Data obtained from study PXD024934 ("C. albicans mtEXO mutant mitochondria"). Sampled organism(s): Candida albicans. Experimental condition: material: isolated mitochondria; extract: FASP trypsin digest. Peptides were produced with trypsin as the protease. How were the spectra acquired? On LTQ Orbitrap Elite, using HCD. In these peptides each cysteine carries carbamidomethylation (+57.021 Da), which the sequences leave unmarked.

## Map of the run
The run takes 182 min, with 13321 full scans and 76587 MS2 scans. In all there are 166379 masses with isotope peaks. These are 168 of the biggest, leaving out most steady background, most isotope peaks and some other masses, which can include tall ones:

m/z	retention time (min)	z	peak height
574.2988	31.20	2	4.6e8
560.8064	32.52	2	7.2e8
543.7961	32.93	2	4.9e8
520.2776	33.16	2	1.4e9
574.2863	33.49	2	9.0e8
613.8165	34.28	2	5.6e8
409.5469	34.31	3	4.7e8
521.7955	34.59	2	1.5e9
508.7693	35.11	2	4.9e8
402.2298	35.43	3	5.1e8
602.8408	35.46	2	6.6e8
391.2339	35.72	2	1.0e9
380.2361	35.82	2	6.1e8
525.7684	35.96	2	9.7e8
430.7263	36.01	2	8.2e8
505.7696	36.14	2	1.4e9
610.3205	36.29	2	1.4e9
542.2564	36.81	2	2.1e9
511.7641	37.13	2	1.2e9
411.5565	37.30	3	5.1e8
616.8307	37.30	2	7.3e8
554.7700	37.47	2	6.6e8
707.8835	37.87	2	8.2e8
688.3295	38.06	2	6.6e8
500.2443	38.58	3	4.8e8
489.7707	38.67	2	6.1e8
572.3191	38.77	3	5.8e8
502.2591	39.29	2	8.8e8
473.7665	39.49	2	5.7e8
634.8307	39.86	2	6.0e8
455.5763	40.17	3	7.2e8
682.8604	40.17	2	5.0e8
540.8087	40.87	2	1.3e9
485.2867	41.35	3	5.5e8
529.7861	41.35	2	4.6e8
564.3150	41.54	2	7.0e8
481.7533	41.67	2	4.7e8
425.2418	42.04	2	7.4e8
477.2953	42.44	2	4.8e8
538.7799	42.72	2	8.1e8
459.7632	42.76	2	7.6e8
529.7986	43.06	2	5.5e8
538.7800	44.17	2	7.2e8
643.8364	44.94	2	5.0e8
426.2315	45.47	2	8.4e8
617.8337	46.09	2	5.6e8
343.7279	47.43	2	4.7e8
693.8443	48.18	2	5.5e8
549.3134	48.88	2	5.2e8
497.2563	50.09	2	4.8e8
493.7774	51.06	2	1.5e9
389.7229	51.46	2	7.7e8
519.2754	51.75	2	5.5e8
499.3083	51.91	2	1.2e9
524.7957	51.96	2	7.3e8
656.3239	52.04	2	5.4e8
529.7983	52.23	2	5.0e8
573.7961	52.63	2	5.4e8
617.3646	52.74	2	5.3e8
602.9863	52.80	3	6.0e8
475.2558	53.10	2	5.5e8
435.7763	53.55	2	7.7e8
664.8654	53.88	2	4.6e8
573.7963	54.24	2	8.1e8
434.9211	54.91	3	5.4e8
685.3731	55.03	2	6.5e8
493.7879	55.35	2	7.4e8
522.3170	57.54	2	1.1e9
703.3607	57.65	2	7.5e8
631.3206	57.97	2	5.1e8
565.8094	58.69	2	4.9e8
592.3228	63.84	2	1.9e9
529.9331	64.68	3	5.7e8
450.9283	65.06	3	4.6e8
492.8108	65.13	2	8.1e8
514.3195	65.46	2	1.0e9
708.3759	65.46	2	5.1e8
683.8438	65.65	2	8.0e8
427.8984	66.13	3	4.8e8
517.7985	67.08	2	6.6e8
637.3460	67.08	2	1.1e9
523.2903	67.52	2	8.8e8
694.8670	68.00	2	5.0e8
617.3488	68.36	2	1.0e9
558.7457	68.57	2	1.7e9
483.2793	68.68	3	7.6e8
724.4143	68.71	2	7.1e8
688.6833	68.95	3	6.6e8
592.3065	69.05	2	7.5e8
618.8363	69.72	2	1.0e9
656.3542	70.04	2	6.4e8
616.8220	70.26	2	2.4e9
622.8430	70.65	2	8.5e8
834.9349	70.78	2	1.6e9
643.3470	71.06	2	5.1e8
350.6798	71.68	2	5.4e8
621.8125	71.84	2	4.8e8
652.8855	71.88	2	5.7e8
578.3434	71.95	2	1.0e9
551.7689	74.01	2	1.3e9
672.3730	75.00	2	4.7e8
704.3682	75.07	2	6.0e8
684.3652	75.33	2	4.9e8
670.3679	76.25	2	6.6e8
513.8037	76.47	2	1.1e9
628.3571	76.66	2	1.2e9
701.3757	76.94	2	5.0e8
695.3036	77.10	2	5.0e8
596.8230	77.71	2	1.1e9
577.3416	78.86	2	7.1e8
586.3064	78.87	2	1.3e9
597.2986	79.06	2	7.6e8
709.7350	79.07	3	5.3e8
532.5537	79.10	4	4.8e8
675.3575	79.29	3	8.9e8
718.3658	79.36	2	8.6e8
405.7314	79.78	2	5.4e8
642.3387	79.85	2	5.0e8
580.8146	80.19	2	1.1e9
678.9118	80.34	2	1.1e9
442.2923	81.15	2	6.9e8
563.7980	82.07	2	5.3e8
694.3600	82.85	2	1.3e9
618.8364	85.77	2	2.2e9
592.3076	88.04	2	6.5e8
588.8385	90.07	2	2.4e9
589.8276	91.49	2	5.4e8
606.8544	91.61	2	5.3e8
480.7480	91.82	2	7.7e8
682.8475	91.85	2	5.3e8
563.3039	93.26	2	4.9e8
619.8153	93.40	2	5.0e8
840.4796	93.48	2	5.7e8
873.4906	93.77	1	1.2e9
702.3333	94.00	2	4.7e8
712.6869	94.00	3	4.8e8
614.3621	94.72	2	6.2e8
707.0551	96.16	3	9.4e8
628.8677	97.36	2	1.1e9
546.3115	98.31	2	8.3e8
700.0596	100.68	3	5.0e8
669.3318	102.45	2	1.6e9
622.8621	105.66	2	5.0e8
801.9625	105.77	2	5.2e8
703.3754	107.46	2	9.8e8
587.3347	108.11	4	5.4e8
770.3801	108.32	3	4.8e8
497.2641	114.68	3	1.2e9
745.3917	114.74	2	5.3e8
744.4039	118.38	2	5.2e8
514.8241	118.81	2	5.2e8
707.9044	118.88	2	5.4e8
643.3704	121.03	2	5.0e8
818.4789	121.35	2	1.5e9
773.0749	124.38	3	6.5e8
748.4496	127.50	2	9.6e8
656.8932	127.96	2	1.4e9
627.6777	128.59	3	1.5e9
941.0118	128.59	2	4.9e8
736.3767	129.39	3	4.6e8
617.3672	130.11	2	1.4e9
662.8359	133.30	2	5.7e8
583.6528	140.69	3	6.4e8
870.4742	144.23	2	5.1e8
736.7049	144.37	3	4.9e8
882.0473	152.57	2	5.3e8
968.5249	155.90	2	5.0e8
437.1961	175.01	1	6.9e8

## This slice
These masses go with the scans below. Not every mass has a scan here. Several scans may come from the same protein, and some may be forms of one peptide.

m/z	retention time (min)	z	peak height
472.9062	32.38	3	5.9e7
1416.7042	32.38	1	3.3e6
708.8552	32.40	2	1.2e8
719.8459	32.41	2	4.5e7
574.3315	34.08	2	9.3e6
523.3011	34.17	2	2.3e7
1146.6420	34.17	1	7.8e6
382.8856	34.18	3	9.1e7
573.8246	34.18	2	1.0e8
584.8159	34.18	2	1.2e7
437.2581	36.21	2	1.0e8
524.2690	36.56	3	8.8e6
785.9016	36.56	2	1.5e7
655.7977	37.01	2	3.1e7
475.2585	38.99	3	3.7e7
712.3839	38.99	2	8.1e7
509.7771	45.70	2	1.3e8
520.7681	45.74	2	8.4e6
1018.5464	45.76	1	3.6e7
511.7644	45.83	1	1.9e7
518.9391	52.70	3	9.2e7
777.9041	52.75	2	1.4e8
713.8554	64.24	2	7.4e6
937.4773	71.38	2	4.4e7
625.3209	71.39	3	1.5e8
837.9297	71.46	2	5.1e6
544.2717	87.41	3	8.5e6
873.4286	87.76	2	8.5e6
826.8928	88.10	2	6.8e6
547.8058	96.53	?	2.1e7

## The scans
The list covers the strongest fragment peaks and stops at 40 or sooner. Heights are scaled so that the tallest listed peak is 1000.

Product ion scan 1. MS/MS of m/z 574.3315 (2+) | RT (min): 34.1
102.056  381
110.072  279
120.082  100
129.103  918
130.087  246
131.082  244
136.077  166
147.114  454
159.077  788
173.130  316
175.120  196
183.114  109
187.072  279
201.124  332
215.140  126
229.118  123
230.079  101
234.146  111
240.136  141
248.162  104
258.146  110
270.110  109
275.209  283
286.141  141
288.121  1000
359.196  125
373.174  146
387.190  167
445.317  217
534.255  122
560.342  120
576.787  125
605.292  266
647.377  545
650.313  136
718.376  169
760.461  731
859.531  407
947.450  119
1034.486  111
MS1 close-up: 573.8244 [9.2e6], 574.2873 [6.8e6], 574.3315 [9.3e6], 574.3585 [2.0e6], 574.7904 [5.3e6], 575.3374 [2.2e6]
Interpretation: TGEVLSDGIKK picked at isotope +1 0.90
From: Hinge domain of cleavage stimulation factor subunit 2 family protein (FOB64_003970, A0A8H6BVK0)
Peak assignments:
* 288.121 = b3
* 129.103 = y1-H2O
* 159.077 = b2
* 760.461 = y7
* 647.377 = y6
* 147.114 = y1
* 859.531 = y8
* 102.056 = immonium E
* 201.124 = internal LS
* 173.130 = internal LS-CO
* 275.209 = y2
* 187.072 = internal GE
* 130.087 = y1-NH3
* 131.082 = a2
* 445.317 = y4
* 387.190 = b4
* 373.174 = internal LSDG
* 286.141 = internal GEV
* 359.196 = a4
* 229.118 = internal EV
* 560.342 = y5
* 270.110 = b3-H2O
* 183.114 = internal LS-H2O

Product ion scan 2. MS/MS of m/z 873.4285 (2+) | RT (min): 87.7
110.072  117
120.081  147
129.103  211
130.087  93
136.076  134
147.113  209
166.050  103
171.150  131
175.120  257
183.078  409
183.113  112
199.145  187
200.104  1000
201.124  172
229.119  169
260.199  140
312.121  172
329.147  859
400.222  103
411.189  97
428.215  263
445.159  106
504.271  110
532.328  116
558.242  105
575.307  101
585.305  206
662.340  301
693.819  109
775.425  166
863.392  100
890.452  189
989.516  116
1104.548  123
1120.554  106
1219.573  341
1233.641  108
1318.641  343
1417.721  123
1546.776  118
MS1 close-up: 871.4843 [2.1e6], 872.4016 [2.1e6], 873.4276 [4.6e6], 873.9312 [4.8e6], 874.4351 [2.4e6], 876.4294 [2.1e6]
Interpretation: AQEVVDDVDISAEDIK 0.99
From: Hinge domain of cleavage stimulation factor subunit 2 family protein (FOB64_003970, A0A8H6BVK0)
Peak assignments:
* 200.104 = b2
* 329.147 = b3
* 183.078 = b2-NH3
* 1318.641 = y12
* 1219.573 = y11
* 662.340 = y6
* 428.215 = b4
* 129.103 = y1-H2O
* 147.113 = y1
* 890.452 = y8
* 199.145 = internal VV
* 312.121 = b3-NH3
* 201.124 = internal IS
* 229.119 = internal EV
* 775.425 = y7
* 260.199 = y2
* 171.150 = internal VV-CO
* 1417.721 = y13
* 1104.548 = y10
* 989.516 = y9
* 183.113 = internal IS-H2O
* 504.271 = y4
* 445.159 = internal DDVD
* 400.222 = a4
* 575.307 = y5
* 411.189 = b4-NH3
* 130.087 = y1-NH3

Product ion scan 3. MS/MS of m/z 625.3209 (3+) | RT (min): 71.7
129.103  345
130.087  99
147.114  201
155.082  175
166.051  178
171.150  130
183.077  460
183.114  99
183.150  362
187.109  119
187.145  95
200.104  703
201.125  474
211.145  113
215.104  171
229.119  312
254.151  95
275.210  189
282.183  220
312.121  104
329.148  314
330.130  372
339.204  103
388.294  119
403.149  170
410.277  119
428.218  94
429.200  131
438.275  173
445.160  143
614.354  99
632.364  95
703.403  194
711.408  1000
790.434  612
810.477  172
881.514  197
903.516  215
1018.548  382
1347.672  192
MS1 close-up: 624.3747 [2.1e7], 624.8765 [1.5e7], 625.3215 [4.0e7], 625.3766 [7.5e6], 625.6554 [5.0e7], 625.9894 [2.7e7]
Compared with scan 2, the neutral mass is about 128.10 Da heavier. Recurring here: that scan's b2, b3, b4 and y1. Moved by the same mass: scan 2's y2 to 388.294 (y3 here), y4 to 632.364 (y5 here), y5 to 703.403 (y6 here), y6 to 790.434 (y7 here), y7 to 903.516 (y8 here).
Interpretation: AQEVVDDVDISAEDIKK 0.99
From: Hinge domain of cleavage stimulation factor subunit 2 family protein (FOB64_003970, A0A8H6BVK0)
Peak assignments:
* 200.104 = b2
* 790.434 = y7
* 201.125 = internal IS
* 183.077 = b2-NH3
* 1018.548 = y9
* 330.130 = internal VDD
* 129.103 = y1-H2O
* 329.148 = b3
* 229.119 = internal EV
* 903.516 = y8
* 147.114 = y1
* 703.403 = y6
* 1347.672 = y12
* 275.210 = y2
* 215.104 = internal VD
* 403.149 = internal SAED
* 445.160 = internal DDVD
* 429.200 = internal VVDD
* 187.109 = internal VD-CO
* 388.294 = y3
* 312.121 = b3-NH3
* 130.087 = y1-NH3
* 614.354 = y5-H2O
* 183.114 = internal IS-H2O
* 632.364 = y5
* 428.218 = b4
Likely also present: VGPIAVPPGEAIK [z=2] - b3 254.151, b5 438.275, y7 711.408, y8 810.477, y9 881.514

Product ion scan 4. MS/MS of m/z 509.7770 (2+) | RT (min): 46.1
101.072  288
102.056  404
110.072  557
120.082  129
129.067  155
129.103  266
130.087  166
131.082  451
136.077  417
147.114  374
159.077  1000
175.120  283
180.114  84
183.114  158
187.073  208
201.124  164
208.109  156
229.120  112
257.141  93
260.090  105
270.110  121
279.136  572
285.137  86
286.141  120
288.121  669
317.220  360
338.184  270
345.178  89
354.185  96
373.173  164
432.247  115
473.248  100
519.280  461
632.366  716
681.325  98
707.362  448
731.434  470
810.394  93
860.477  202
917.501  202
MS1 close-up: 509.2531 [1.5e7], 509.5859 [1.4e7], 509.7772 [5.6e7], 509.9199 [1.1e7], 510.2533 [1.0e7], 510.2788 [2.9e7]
Interpretation: TGEVLSDGIK 0.99
From: Hinge domain of cleavage stimulation factor subunit 2 family protein (FOB64_003970, A0A8H6BVK0)
Peak assignments:
* 159.077 = b2
* 632.366 = y6
* 288.121 = b3
* 731.434 = y7
* 519.280 = y5
* 131.082 = a2
* 102.056 = immonium E
* 147.114 = y1
* 317.220 = y3
* 129.103 = y1-H2O
* 187.073 = internal GE
* 917.501 = y9
* 860.477 = y8
* 130.087 = y1-NH3
* 201.124 = internal LS
* 373.173 = internal LSDG
* 183.114 = internal LS-H2O
* 270.110 = b3-H2O
* 286.141 = internal GEV
* 432.247 = y4
* 229.120 = internal EV
* 260.090 = internal SDG

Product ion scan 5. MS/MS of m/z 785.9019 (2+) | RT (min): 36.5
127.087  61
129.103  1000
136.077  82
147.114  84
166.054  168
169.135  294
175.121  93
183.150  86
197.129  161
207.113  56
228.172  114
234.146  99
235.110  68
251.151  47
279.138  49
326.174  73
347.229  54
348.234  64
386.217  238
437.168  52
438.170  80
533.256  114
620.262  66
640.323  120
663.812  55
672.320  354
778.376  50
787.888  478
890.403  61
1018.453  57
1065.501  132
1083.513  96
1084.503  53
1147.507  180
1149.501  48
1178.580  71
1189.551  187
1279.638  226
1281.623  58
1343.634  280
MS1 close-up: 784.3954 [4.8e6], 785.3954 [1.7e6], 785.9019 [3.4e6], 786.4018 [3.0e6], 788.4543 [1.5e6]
Interpretation: KVPVEQNRPEDLM[Oxidation] 0.99
From: Hinge domain of cleavage stimulation factor subunit 2 family protein (FOB64_003970, A0A8H6BVK0)
Peak assignments:
* 672.320 = y11++
* 1343.634 = y11
* 1279.638 = y11-CH4SO
* 1147.507 = y9
* 166.054 = y1
* 640.323 = y11-CH4SO++
* 228.172 = b2
* 1083.513 = y9-CH4SO
* 326.174 = internal PVE
* 620.262 = y5
* 890.403 = y7
* 1018.453 = y8
* 663.812 = y11-NH3++
* 279.138 = y2

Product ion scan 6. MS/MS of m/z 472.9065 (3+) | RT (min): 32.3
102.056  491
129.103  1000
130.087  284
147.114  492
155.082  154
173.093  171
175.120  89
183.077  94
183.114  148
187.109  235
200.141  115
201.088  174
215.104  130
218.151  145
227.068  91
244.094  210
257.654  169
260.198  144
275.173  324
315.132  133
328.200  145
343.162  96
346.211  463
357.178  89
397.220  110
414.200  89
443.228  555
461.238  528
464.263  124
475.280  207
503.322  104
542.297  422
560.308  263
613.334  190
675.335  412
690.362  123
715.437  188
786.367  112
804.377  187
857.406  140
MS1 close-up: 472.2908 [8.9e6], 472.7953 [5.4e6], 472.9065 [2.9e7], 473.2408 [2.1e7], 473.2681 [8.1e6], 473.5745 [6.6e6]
Interpretation: KAQDVAEDVDAGAK 0.99
From: Hinge domain of cleavage stimulation factor subunit 2 family protein (FOB64_003970, A0A8H6BVK0)
Peak assignments:
* 129.103 = y1-H2O
* 443.228 = b4
* 461.238 = y5
* 147.114 = y1
* 102.056 = immonium E
* 346.211 = y4
* 542.297 = b5
* 675.335 = y7
* 275.173 = y3
* 130.087 = y1-NH3
* 560.308 = y6
* 187.109 = internal DV-CO
* 244.094 = internal QD
* 613.334 = b6
* 804.377 = y8
* 201.088 = internal AE
* 173.093 = internal AE-CO
* 183.114 = b2-NH3
* 328.200 = b3
* 218.151 = y2
* 857.406 = b8
* 315.132 = internal AQD
* 215.104 = internal DV
* 200.141 = b2
* 786.367 = y8-H2O
* 343.162 = internal QDV
* 183.077 = internal AE-H2O
* 414.200 = internal AQDV

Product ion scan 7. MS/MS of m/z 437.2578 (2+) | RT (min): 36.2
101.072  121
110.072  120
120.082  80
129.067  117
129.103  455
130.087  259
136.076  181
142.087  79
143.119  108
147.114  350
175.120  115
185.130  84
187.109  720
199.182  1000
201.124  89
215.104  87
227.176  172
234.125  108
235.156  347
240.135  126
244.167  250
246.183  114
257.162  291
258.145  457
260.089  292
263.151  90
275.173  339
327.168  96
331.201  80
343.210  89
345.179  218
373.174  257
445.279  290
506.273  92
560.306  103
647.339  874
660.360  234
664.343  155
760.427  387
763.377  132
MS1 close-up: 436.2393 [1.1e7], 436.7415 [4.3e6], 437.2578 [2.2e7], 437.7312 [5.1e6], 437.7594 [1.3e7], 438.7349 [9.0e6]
Interpretation: ILSDGIQK 0.99
From: Hinge domain of cleavage stimulation factor subunit 2 family protein (FOB64_003970, A0A8H6BVK0)
Peak assignments:
* 199.182 = a2
* 647.339 = y6
* 258.145 = y2-NH3
* 129.103 = y1-H2O
* 760.427 = y7
* 147.114 = y1
* 275.173 = y2
* 260.089 = internal SDG
* 257.162 = y2-H2O
* 445.279 = y4
* 130.087 = y1-NH3
* 373.174 = internal LSDG
* 227.176 = b2
* 101.072 = immonium Q
* 560.306 = y5
* 201.124 = internal LS

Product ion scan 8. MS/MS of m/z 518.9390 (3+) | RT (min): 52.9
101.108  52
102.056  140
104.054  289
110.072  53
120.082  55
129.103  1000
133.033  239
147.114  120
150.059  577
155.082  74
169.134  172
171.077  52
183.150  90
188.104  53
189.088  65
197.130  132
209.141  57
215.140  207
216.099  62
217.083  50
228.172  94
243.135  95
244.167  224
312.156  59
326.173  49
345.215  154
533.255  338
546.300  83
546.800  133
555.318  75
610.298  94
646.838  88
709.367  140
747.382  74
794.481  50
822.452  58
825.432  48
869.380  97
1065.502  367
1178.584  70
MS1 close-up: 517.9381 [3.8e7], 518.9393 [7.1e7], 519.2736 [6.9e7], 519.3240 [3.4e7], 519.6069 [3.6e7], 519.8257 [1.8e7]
Interpretation: KVPVEQNRPEDLM 0.90
From: Hinge domain of cleavage stimulation factor subunit 2 family protein (FOB64_003970, A0A8H6BVK0)
Peak assignments:
* 150.059 = y1
* 104.054 = immonium M
* 102.056 = immonium E
* 228.172 = b2
* 646.838 = b11++
* 101.108 = a1

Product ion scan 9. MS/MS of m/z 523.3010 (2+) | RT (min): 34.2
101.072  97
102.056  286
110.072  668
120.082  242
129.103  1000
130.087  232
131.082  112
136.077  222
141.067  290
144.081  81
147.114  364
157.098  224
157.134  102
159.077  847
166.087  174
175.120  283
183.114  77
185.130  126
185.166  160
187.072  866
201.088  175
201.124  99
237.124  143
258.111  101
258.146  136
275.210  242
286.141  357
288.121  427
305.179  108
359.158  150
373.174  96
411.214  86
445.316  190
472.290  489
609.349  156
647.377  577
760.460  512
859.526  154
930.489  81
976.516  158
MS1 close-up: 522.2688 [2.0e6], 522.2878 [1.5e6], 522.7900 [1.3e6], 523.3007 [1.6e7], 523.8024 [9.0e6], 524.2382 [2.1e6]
Interpretation: GEVLSDGIKK 0.99
From: Hinge domain of cleavage stimulation factor subunit 2 family protein (FOB64_003970, A0A8H6BVK0)
Peak assignments:
* 129.103 = y1-H2O
* 187.072 = b2
* 159.077 = a2
* 647.377 = y6
* 760.460 = y7
* 147.114 = y1
* 286.141 = b3
* 102.056 = immonium E
* 275.210 = y2
* 130.087 = y1-NH3
* 445.316 = y4
* 859.526 = y8
* 258.146 = a3
* 201.124 = internal LS
* 373.174 = internal LSDG
* 183.114 = internal LS-H2O

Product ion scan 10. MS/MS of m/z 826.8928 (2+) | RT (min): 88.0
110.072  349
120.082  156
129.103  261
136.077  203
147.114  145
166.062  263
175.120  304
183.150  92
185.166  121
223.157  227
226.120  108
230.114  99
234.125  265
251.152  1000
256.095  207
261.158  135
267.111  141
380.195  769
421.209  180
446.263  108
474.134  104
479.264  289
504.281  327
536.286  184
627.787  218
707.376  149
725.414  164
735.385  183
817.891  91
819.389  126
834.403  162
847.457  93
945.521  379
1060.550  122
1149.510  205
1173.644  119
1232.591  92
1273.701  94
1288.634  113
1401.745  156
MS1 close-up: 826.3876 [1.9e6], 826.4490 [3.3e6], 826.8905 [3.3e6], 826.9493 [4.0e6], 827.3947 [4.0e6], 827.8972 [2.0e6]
Interpretation: VLADGIQDAEDLSER and a sodium ion in place of a proton (+21.982 Da), position not fixed by the fragments 0.40
From: Hinge domain of cleavage stimulation factor subunit 2 family protein (FOB64_003970, A0A8H6BVK0), if the peptide is right
Peak assignments:
* 504.281 = y4
* 175.120 = y1
* 1149.510 = b11
* 421.209 = b4
* 834.403 = b8
* 819.389 = y7
* 185.166 = a2
* 1232.591 = y11
* 817.891 = parent-H2O++

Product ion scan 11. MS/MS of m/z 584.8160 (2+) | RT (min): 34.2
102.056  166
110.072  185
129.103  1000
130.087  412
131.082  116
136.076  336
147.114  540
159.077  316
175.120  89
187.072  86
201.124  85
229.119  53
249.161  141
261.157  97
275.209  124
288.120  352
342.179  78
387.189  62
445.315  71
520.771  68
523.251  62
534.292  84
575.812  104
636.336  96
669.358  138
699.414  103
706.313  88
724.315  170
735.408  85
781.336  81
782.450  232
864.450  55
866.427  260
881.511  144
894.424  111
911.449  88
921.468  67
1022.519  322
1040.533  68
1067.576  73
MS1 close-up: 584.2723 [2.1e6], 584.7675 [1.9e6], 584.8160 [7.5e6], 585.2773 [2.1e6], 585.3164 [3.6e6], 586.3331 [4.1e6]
Relative to scan 9, the neutral mass is about 123.03 Da heavier. The two peak together, so the shorter may have broken off the longer in the ion source. Shared peaks include scan 9's y1, y2 and y4.
Interpretation: TGEVLSDGIKK, carrying a sodium ion in place of a proton (+21.982 Da) at an undetermined site 0.90
From: Hinge domain of cleavage stimulation factor subunit 2 family protein (FOB64_003970, A0A8H6BVK0)
Peak assignments:
* 129.103 = y1-H2O
* 147.114 = y1
* 130.087 = y1-NH3
* 288.120 = b3
* 1022.519 = b10
* 159.077 = b2
* 866.427 = a9
* 782.450 = y7
* 724.315 = b7
* 102.056 = immonium E
* 881.511 = y8
* 669.358 = y6
* 275.209 = y2
* 131.082 = a2
* 894.424 = b9
* 575.812 = parent-H2O++
* 187.072 = internal GE
* 201.124 = internal LS
* 534.292 = y10++
* 781.336 = b8
* 1067.576 = y10
* 445.315 = y4
* 387.189 = b4
* 229.119 = internal EV

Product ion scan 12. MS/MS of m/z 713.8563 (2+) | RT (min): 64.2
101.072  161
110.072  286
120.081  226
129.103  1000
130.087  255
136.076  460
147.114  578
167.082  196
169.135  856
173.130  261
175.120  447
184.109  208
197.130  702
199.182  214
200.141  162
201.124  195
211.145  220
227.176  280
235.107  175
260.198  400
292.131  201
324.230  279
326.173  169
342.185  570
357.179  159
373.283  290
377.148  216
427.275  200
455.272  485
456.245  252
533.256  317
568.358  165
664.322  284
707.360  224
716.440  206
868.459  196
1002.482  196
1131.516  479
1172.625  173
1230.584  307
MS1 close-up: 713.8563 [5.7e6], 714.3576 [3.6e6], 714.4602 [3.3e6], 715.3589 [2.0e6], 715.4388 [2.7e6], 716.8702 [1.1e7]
Interpretation: VPVEQNRPEDLM 0.90
From: Hinge domain of cleavage stimulation factor subunit 2 family protein (FOB64_003970, A0A8H6BVK0)
Peak assignments:
* 169.135 = a2
* 197.130 = b2
* 1131.516 = y9
* 1230.584 = y10
* 664.322 = y11++
* 1002.482 = y8
* 326.173 = internal PVE
* 101.072 = immonium Q
* 357.179 = internal VEQ

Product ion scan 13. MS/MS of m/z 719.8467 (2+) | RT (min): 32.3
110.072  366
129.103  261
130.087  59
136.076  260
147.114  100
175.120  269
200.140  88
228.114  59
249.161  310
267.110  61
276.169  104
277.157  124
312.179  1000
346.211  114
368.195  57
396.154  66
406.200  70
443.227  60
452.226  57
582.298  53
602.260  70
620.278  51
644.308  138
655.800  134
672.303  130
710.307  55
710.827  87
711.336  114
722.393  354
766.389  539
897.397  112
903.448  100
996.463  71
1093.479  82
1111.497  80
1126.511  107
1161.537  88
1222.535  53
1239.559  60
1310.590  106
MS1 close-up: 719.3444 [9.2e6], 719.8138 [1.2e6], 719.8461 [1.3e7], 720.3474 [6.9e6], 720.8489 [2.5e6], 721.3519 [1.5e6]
Against scan 6, the neutral mass is about 21.98 Da heavier. Shared peaks include that scan's b2, b4, y1 and y4.
Interpretation: KAQDVAEDVDAGAK plus a sodium ion in place of a proton (+21.982 Da), site not determined 0.90
From: Hinge domain of cleavage stimulation factor subunit 2 family protein (FOB64_003970, A0A8H6BVK0)
Peak assignments:
* 129.103 = y1-H2O
* 655.800 = y13++
* 346.211 = y4
* 711.336 = parent-NH3++
* 897.397 = y9
* 1310.590 = y13
* 147.114 = y1
* 200.140 = b2
* 1093.479 = b10
* 1111.497 = y11
* 996.463 = y10
* 602.260 = b12-H2O++
* 1239.559 = y12
* 443.227 = b4
* 130.087 = y1-NH3
* 1222.535 = y12-NH3
* 620.278 = y12++

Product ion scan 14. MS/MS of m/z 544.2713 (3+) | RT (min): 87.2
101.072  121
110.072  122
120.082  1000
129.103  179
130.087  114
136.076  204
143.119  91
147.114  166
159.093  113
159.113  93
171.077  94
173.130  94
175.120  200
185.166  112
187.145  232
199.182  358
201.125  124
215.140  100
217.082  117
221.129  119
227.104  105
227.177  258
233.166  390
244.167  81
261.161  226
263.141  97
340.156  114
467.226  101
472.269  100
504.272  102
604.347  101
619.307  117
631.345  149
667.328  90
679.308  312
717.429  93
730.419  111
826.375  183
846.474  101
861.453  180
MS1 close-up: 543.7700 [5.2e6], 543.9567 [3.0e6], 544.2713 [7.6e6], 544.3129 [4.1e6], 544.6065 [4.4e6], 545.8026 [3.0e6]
Interpretation: VLADGIQDAEDLSER 0.60
From: Hinge domain of cleavage stimulation factor subunit 2 family protein (FOB64_003970, A0A8H6BVK0), if the peptide is right
Peak assignments:
* 175.120 = y1
* 101.072 = immonium Q
* 619.307 = y5
* 185.166 = a2
* 504.272 = y4

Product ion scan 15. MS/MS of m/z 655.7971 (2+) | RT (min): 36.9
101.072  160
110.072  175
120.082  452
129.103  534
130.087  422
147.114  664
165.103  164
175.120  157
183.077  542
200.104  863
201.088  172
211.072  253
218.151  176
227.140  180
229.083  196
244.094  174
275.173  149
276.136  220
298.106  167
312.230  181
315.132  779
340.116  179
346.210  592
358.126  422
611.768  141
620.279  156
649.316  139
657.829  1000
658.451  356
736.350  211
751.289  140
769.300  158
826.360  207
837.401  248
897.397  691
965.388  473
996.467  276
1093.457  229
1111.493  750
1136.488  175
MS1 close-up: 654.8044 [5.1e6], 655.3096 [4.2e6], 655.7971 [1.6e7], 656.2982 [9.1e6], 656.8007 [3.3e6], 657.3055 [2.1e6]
Against scan 13, this peptide measures about 128.10 Da lighter. The peaks in common include scan 13's y1, y4, y9, y10, y11 and y12++. Shifted by that mass: that scan's b4 to 315.132 (b3 here), b10 to 965.388 (b9 here).
Interpretation: AQDVAEDVDAGAK, carrying a sodium ion in place of a proton (+21.982 Da) at an undetermined site 0.90
From: Hinge domain of cleavage stimulation factor subunit 2 family protein (FOB64_003970, A0A8H6BVK0)
Peak assignments:
* 200.104 = b2
* 315.132 = b3
* 1111.493 = y11
* 897.397 = y9
* 147.114 = y1
* 346.210 = y4
* 183.077 = b2-NH3
* 129.103 = y1-H2O
* 965.388 = b9
* 130.087 = y1-NH3
* 996.467 = y10
* 826.360 = y8
* 218.151 = y2
* 244.094 = internal QD
* 298.106 = b3-NH3
* 101.072 = immonium Q
* 620.279 = y12++
* 275.173 = y3
* 611.768 = y12-NH3++
* 751.289 = b7

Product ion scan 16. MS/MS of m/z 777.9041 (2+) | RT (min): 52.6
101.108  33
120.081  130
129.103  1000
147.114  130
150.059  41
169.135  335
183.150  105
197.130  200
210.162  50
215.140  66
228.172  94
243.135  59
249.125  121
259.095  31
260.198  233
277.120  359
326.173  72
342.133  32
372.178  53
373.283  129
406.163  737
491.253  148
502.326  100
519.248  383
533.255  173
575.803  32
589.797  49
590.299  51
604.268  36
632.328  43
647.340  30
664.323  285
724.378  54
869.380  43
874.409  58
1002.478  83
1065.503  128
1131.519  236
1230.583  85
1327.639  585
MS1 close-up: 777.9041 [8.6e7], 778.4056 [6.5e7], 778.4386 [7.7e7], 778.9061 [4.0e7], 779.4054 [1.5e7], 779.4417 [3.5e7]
Compared with scan 5, this peptide measures about 16.00 Da lighter. The peaks in common include scan 5's b2. Shifted by that mass: scan 5's y1 to 150.059, y5 to 604.268, y7 to 874.409, y8 to 1002.478, y9 to 1131.519.
Interpretation: KVPVEQNRPEDLM 0.99
From: Hinge domain of cleavage stimulation factor subunit 2 family protein (FOB64_003970, A0A8H6BVK0)
Peak assignments:
* 1327.639 = y11
* 664.323 = y11++
* 1131.519 = y9
* 228.172 = b2
* 1230.583 = y10
* 1002.478 = y8
* 326.173 = internal PVE
* 874.409 = y7
* 724.378 = internal PVEQNR
* 372.178 = y6-NH3++
* 210.162 = b2-H2O
* 150.059 = y1
* 604.268 = y5
* 101.108 = a1
* 342.133 = internal PED

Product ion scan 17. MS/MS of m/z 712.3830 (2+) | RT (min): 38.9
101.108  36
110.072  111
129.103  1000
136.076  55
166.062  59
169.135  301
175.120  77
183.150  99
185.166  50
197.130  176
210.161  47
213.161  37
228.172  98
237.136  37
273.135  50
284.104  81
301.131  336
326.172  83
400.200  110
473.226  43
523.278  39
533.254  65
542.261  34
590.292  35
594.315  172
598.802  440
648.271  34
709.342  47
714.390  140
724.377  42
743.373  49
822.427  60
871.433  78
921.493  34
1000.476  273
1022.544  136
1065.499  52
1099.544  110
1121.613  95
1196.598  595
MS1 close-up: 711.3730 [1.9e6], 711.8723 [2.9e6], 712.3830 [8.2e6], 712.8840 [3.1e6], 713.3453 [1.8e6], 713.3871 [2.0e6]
Compared with scan 16, this peptide measures about 131.04 Da lighter. Recurring here: scan 16's b2. Moved by the same mass: scan 16's y5 to 473.226 (y4 here), y7 to 743.373 (y6 here), y8 to 871.433 (y7 here), y9 to 1000.476 (y8 here), y10 to 1099.544 (y9 here).
Interpretation: KVPVEQNRPEDL 0.99
From: Hinge domain of cleavage stimulation factor subunit 2 family protein (FOB64_003970, A0A8H6BVK0)
Peak assignments:
* 1196.598 = y10
* 598.802 = y10++
* 1000.476 = y8
* 1099.544 = y9
* 228.172 = b2
* 326.172 = internal PVE
* 871.433 = y7
* 743.373 = y6
* 210.161 = b2-H2O
* 473.226 = y4
* 724.377 = internal PVEQNR
* 101.108 = a1
* 590.292 = y10-NH3++

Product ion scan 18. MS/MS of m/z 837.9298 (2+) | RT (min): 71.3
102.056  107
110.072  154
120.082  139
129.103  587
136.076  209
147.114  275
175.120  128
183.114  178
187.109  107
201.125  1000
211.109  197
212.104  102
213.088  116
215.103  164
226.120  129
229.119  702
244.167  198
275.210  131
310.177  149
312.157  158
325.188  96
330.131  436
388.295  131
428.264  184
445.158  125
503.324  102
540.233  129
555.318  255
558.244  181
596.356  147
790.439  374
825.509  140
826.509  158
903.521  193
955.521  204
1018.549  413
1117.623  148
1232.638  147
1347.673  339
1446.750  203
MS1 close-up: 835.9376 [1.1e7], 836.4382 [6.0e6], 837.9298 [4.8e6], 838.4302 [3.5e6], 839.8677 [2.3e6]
Relative to scan 3, the neutral mass is about 199.10 Da lighter. Recurring here: scan 3's y1, y2, y3, y7, y8, y9 and y12. Shifted by that mass: scan 3's b4 to 229.119 (b2 here).
Interpretation: EVVDDVDISAEDIKK 0.99
From: Hinge domain of cleavage stimulation factor subunit 2 family protein (FOB64_003970, A0A8H6BVK0)
Peak assignments:
* 201.125 = a2
* 229.119 = b2
* 129.103 = y1-H2O
* 330.131 = internal VDD
* 1018.549 = y9
* 790.439 = y7
* 1347.673 = y12
* 147.114 = y1
* 1446.750 = y13
* 211.109 = b2-H2O
* 903.521 = y8
* 558.244 = b5
* 215.103 = internal VD
* 310.177 = b3-H2O
* 1117.623 = y10
* 1232.638 = y11
* 275.210 = y2
* 388.295 = y3
* 540.233 = b5-H2O
* 445.158 = internal DDVD
* 102.056 = a1
* 187.109 = internal VD-CO
* 503.324 = y4

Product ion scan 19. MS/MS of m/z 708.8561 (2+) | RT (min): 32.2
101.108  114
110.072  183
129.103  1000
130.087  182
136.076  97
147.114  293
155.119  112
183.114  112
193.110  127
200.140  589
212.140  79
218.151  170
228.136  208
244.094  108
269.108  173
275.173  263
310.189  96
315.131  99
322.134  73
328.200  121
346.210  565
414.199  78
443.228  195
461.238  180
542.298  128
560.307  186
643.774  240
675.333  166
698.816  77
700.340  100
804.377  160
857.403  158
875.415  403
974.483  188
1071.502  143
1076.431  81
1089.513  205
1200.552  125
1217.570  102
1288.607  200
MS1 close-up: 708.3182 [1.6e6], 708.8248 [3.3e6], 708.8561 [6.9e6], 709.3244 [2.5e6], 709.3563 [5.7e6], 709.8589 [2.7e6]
The same neutral mass as scan 6, at another charge and at about the same time. Shared peaks include scan 6's y1, y2, y3, y4, y5, y6, y7 and y8.
Interpretation: KAQDVAEDVDAGAK 0.99
From: Hinge domain of cleavage stimulation factor subunit 2 family protein (FOB64_003970, A0A8H6BVK0)
Peak assignments:
* 129.103 = y1-H2O
* 200.140 = b2
* 346.210 = y4
* 875.415 = y9
* 147.114 = y1
* 275.173 = y3
* 1089.513 = y11
* 1288.607 = y13
* 443.228 = b4
* 974.483 = y10
* 560.307 = y6
* 130.087 = y1-NH3
* 461.238 = y5
* 218.151 = y2
* 675.333 = y7
* 804.377 = y8
* 857.403 = b8
* 1071.502 = b10
* 542.298 = b5
* 1200.552 = y12-NH3
* 328.200 = b3
* 101.108 = a1
* 183.114 = b2-NH3
* 244.094 = internal QD
* 1217.570 = y12
* 700.340 = parent-NH3++
* 315.131 = internal AQD
* 310.189 = b3-H2O
* 414.199 = internal AQDV

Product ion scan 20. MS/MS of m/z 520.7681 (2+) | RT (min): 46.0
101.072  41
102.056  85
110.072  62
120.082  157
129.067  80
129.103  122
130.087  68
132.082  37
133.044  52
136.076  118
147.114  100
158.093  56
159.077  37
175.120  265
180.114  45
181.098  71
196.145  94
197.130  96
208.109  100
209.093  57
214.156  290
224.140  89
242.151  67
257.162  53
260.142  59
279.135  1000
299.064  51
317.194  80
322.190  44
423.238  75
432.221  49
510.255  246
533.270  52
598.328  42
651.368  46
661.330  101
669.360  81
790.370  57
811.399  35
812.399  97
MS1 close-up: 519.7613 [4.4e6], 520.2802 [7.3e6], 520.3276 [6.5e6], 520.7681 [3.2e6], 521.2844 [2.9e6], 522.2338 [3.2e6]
Interpretation: TGEVLSDGIK, carrying a sodium ion in place of a proton (+21.982 Da) at an undetermined site 0.35; alternatively TKSAEFTEK 0.05
Different peptides fit this precursor.
From: Hinge domain of cleavage stimulation factor subunit 2 family protein (FOB64_003970, A0A8H6BVK0), if the peptide is right
Peak assignments (first sequence):
* 129.103 = y1-H2O
* 147.114 = y1
* 102.056 = immonium E
* 130.087 = y1-NH3
* 159.077 = b2

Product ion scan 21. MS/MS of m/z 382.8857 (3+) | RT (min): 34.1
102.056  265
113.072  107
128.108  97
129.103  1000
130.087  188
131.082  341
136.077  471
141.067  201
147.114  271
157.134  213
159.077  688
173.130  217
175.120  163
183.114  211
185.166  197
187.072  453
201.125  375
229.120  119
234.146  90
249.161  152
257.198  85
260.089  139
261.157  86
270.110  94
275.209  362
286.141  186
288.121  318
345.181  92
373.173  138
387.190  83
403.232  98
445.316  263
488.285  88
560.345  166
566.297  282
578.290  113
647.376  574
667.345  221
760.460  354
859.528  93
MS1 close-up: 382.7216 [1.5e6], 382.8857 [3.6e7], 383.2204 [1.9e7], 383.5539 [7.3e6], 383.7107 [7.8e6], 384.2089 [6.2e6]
Compared with scan 11, the neutral mass is about 21.98 Da lighter. Recurring here: that scan's b2, b3, b4, y1, y2 and y4. Shifted by that mass: scan 11's y6 to 647.376, y7 to 760.460, y8 to 859.528.
Interpretation: TGEVLSDGIKK 0.99
From: Hinge domain of cleavage stimulation factor subunit 2 family protein (FOB64_003970, A0A8H6BVK0)
Peak assignments:
* 129.103 = y1-H2O
* 159.077 = b2
* 647.376 = y6
* 187.072 = internal GE
* 201.125 = internal LS
* 275.209 = y2
* 760.460 = y7
* 131.082 = a2
* 288.121 = b3
* 147.114 = y1
* 102.056 = immonium E
* 445.316 = y4
* 173.130 = internal LS-CO
* 183.114 = internal LS-H2O
* 141.067 = b2-H2O
* 130.087 = y1-NH3
* 286.141 = internal GEV
* 560.345 = y5
* 260.089 = internal SDG
* 373.173 = internal LSDG
* 229.120 = internal EV
* 270.110 = b3-H2O
* 859.528 = y8
* 257.198 = y2-H2O
* 387.190 = b4

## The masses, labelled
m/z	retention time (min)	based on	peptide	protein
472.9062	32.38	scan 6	KAQDVAEDVDAGAK	Hinge domain of cleavage stimulation factor subunit 2 family protein (A0A8H6BVK0)
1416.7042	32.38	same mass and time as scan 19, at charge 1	KAQDVAEDVDAGAK	Hinge domain of cleavage stimulation factor subunit 2 family protein (A0A8H6BVK0)
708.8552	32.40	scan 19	KAQDVAEDVDAGAK	Hinge domain of cleavage stimulation factor subunit 2 family protein (A0A8H6BVK0)
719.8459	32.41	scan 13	KAQDVAEDVDAGAK with a sodium ion in place of a proton (+21.982 Da); the site is not settled	Hinge domain of cleavage stimulation factor subunit 2 family protein (A0A8H6BVK0)
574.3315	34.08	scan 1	TGEVLSDGIKK picked at isotope +1	Hinge domain of cleavage stimulation factor subunit 2 family protein (A0A8H6BVK0)
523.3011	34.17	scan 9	GEVLSDGIKK	Hinge domain of cleavage stimulation factor subunit 2 family protein (A0A8H6BVK0)
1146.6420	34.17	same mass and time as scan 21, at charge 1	TGEVLSDGIKK	Hinge domain of cleavage stimulation factor subunit 2 family protein (A0A8H6BVK0)
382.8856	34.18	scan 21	TGEVLSDGIKK	Hinge domain of cleavage stimulation factor subunit 2 family protein (A0A8H6BVK0)
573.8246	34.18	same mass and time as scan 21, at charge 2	TGEVLSDGIKK	Hinge domain of cleavage stimulation factor subunit 2 family protein (A0A8H6BVK0)
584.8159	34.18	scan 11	TGEVLSDGIKK + a sodium ion in place of a proton (+21.982 Da) (site open)	Hinge domain of cleavage stimulation factor subunit 2 family protein (A0A8H6BVK0)
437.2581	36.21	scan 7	ILSDGIQK	Hinge domain of cleavage stimulation factor subunit 2 family protein (A0A8H6BVK0)
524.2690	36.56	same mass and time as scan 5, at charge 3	KVPVEQNRPEDLM[Oxidation]	Hinge domain of cleavage stimulation factor subunit 2 family protein (A0A8H6BVK0)
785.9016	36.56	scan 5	KVPVEQNRPEDLM[Oxidation]	Hinge domain of cleavage stimulation factor subunit 2 family protein (A0A8H6BVK0)
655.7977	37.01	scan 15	AQDVAEDVDAGAK and a sodium ion in place of a proton (+21.982 Da), position not fixed by the fragments	Hinge domain of cleavage stimulation factor subunit 2 family protein (A0A8H6BVK0)
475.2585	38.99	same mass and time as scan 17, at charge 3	KVPVEQNRPEDL	Hinge domain of cleavage stimulation factor subunit 2 family protein (A0A8H6BVK0)
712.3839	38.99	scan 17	KVPVEQNRPEDL	Hinge domain of cleavage stimulation factor subunit 2 family protein (A0A8H6BVK0)
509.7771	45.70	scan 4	TGEVLSDGIK	Hinge domain of cleavage stimulation factor subunit 2 family protein (A0A8H6BVK0)
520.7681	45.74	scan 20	TGEVLSDGIK + a sodium ion in place of a proton (+21.982 Da) (site open) (only a guess)	Hinge domain of cleavage stimulation factor subunit 2 family protein (A0A8H6BVK0), if the peptide is right
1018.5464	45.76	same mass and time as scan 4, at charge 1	TGEVLSDGIK	Hinge domain of cleavage stimulation factor subunit 2 family protein (A0A8H6BVK0)
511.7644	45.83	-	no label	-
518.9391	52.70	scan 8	KVPVEQNRPEDLM	Hinge domain of cleavage stimulation factor subunit 2 family protein (A0A8H6BVK0)
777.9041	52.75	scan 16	KVPVEQNRPEDLM	Hinge domain of cleavage stimulation factor subunit 2 family protein (A0A8H6BVK0)
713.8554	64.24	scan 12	VPVEQNRPEDLM	Hinge domain of cleavage stimulation factor subunit 2 family protein (A0A8H6BVK0)
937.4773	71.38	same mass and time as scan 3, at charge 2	AQEVVDDVDISAEDIKK	Hinge domain of cleavage stimulation factor subunit 2 family protein (A0A8H6BVK0)
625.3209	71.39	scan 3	AQEVVDDVDISAEDIKK	Hinge domain of cleavage stimulation factor subunit 2 family protein (A0A8H6BVK0)
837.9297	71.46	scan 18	EVVDDVDISAEDIKK	Hinge domain of cleavage stimulation factor subunit 2 family protein (A0A8H6BVK0)
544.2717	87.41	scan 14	VLADGIQDAEDLSER (uncertain)	Hinge domain of cleavage stimulation factor subunit 2 family protein (A0A8H6BVK0), if the peptide is right
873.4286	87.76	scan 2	AQEVVDDVDISAEDIK	Hinge domain of cleavage stimulation factor subunit 2 family protein (A0A8H6BVK0)
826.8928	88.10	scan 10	VLADGIQDAEDLSER + a sodium ion in place of a proton (+21.982 Da) (site open) (only a guess)	Hinge domain of cleavage stimulation factor subunit 2 family protein (A0A8H6BVK0), if the peptide is right
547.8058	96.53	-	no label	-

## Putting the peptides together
- Scans 1, 2, 3, 4, 5, 6, 7, 8, 9, 11, 12, 13, 15, 16, 17, 18, 19 and 21: 12 peptides of Hinge domain of cleavage stimulation factor subunit 2 family protein (FOB64_003970, A0A8H6BVK0). These scans cover residues 468-492, 501-524 and 577-589 of its 589 residues. Scans 10, 14 and 20 may belong here too.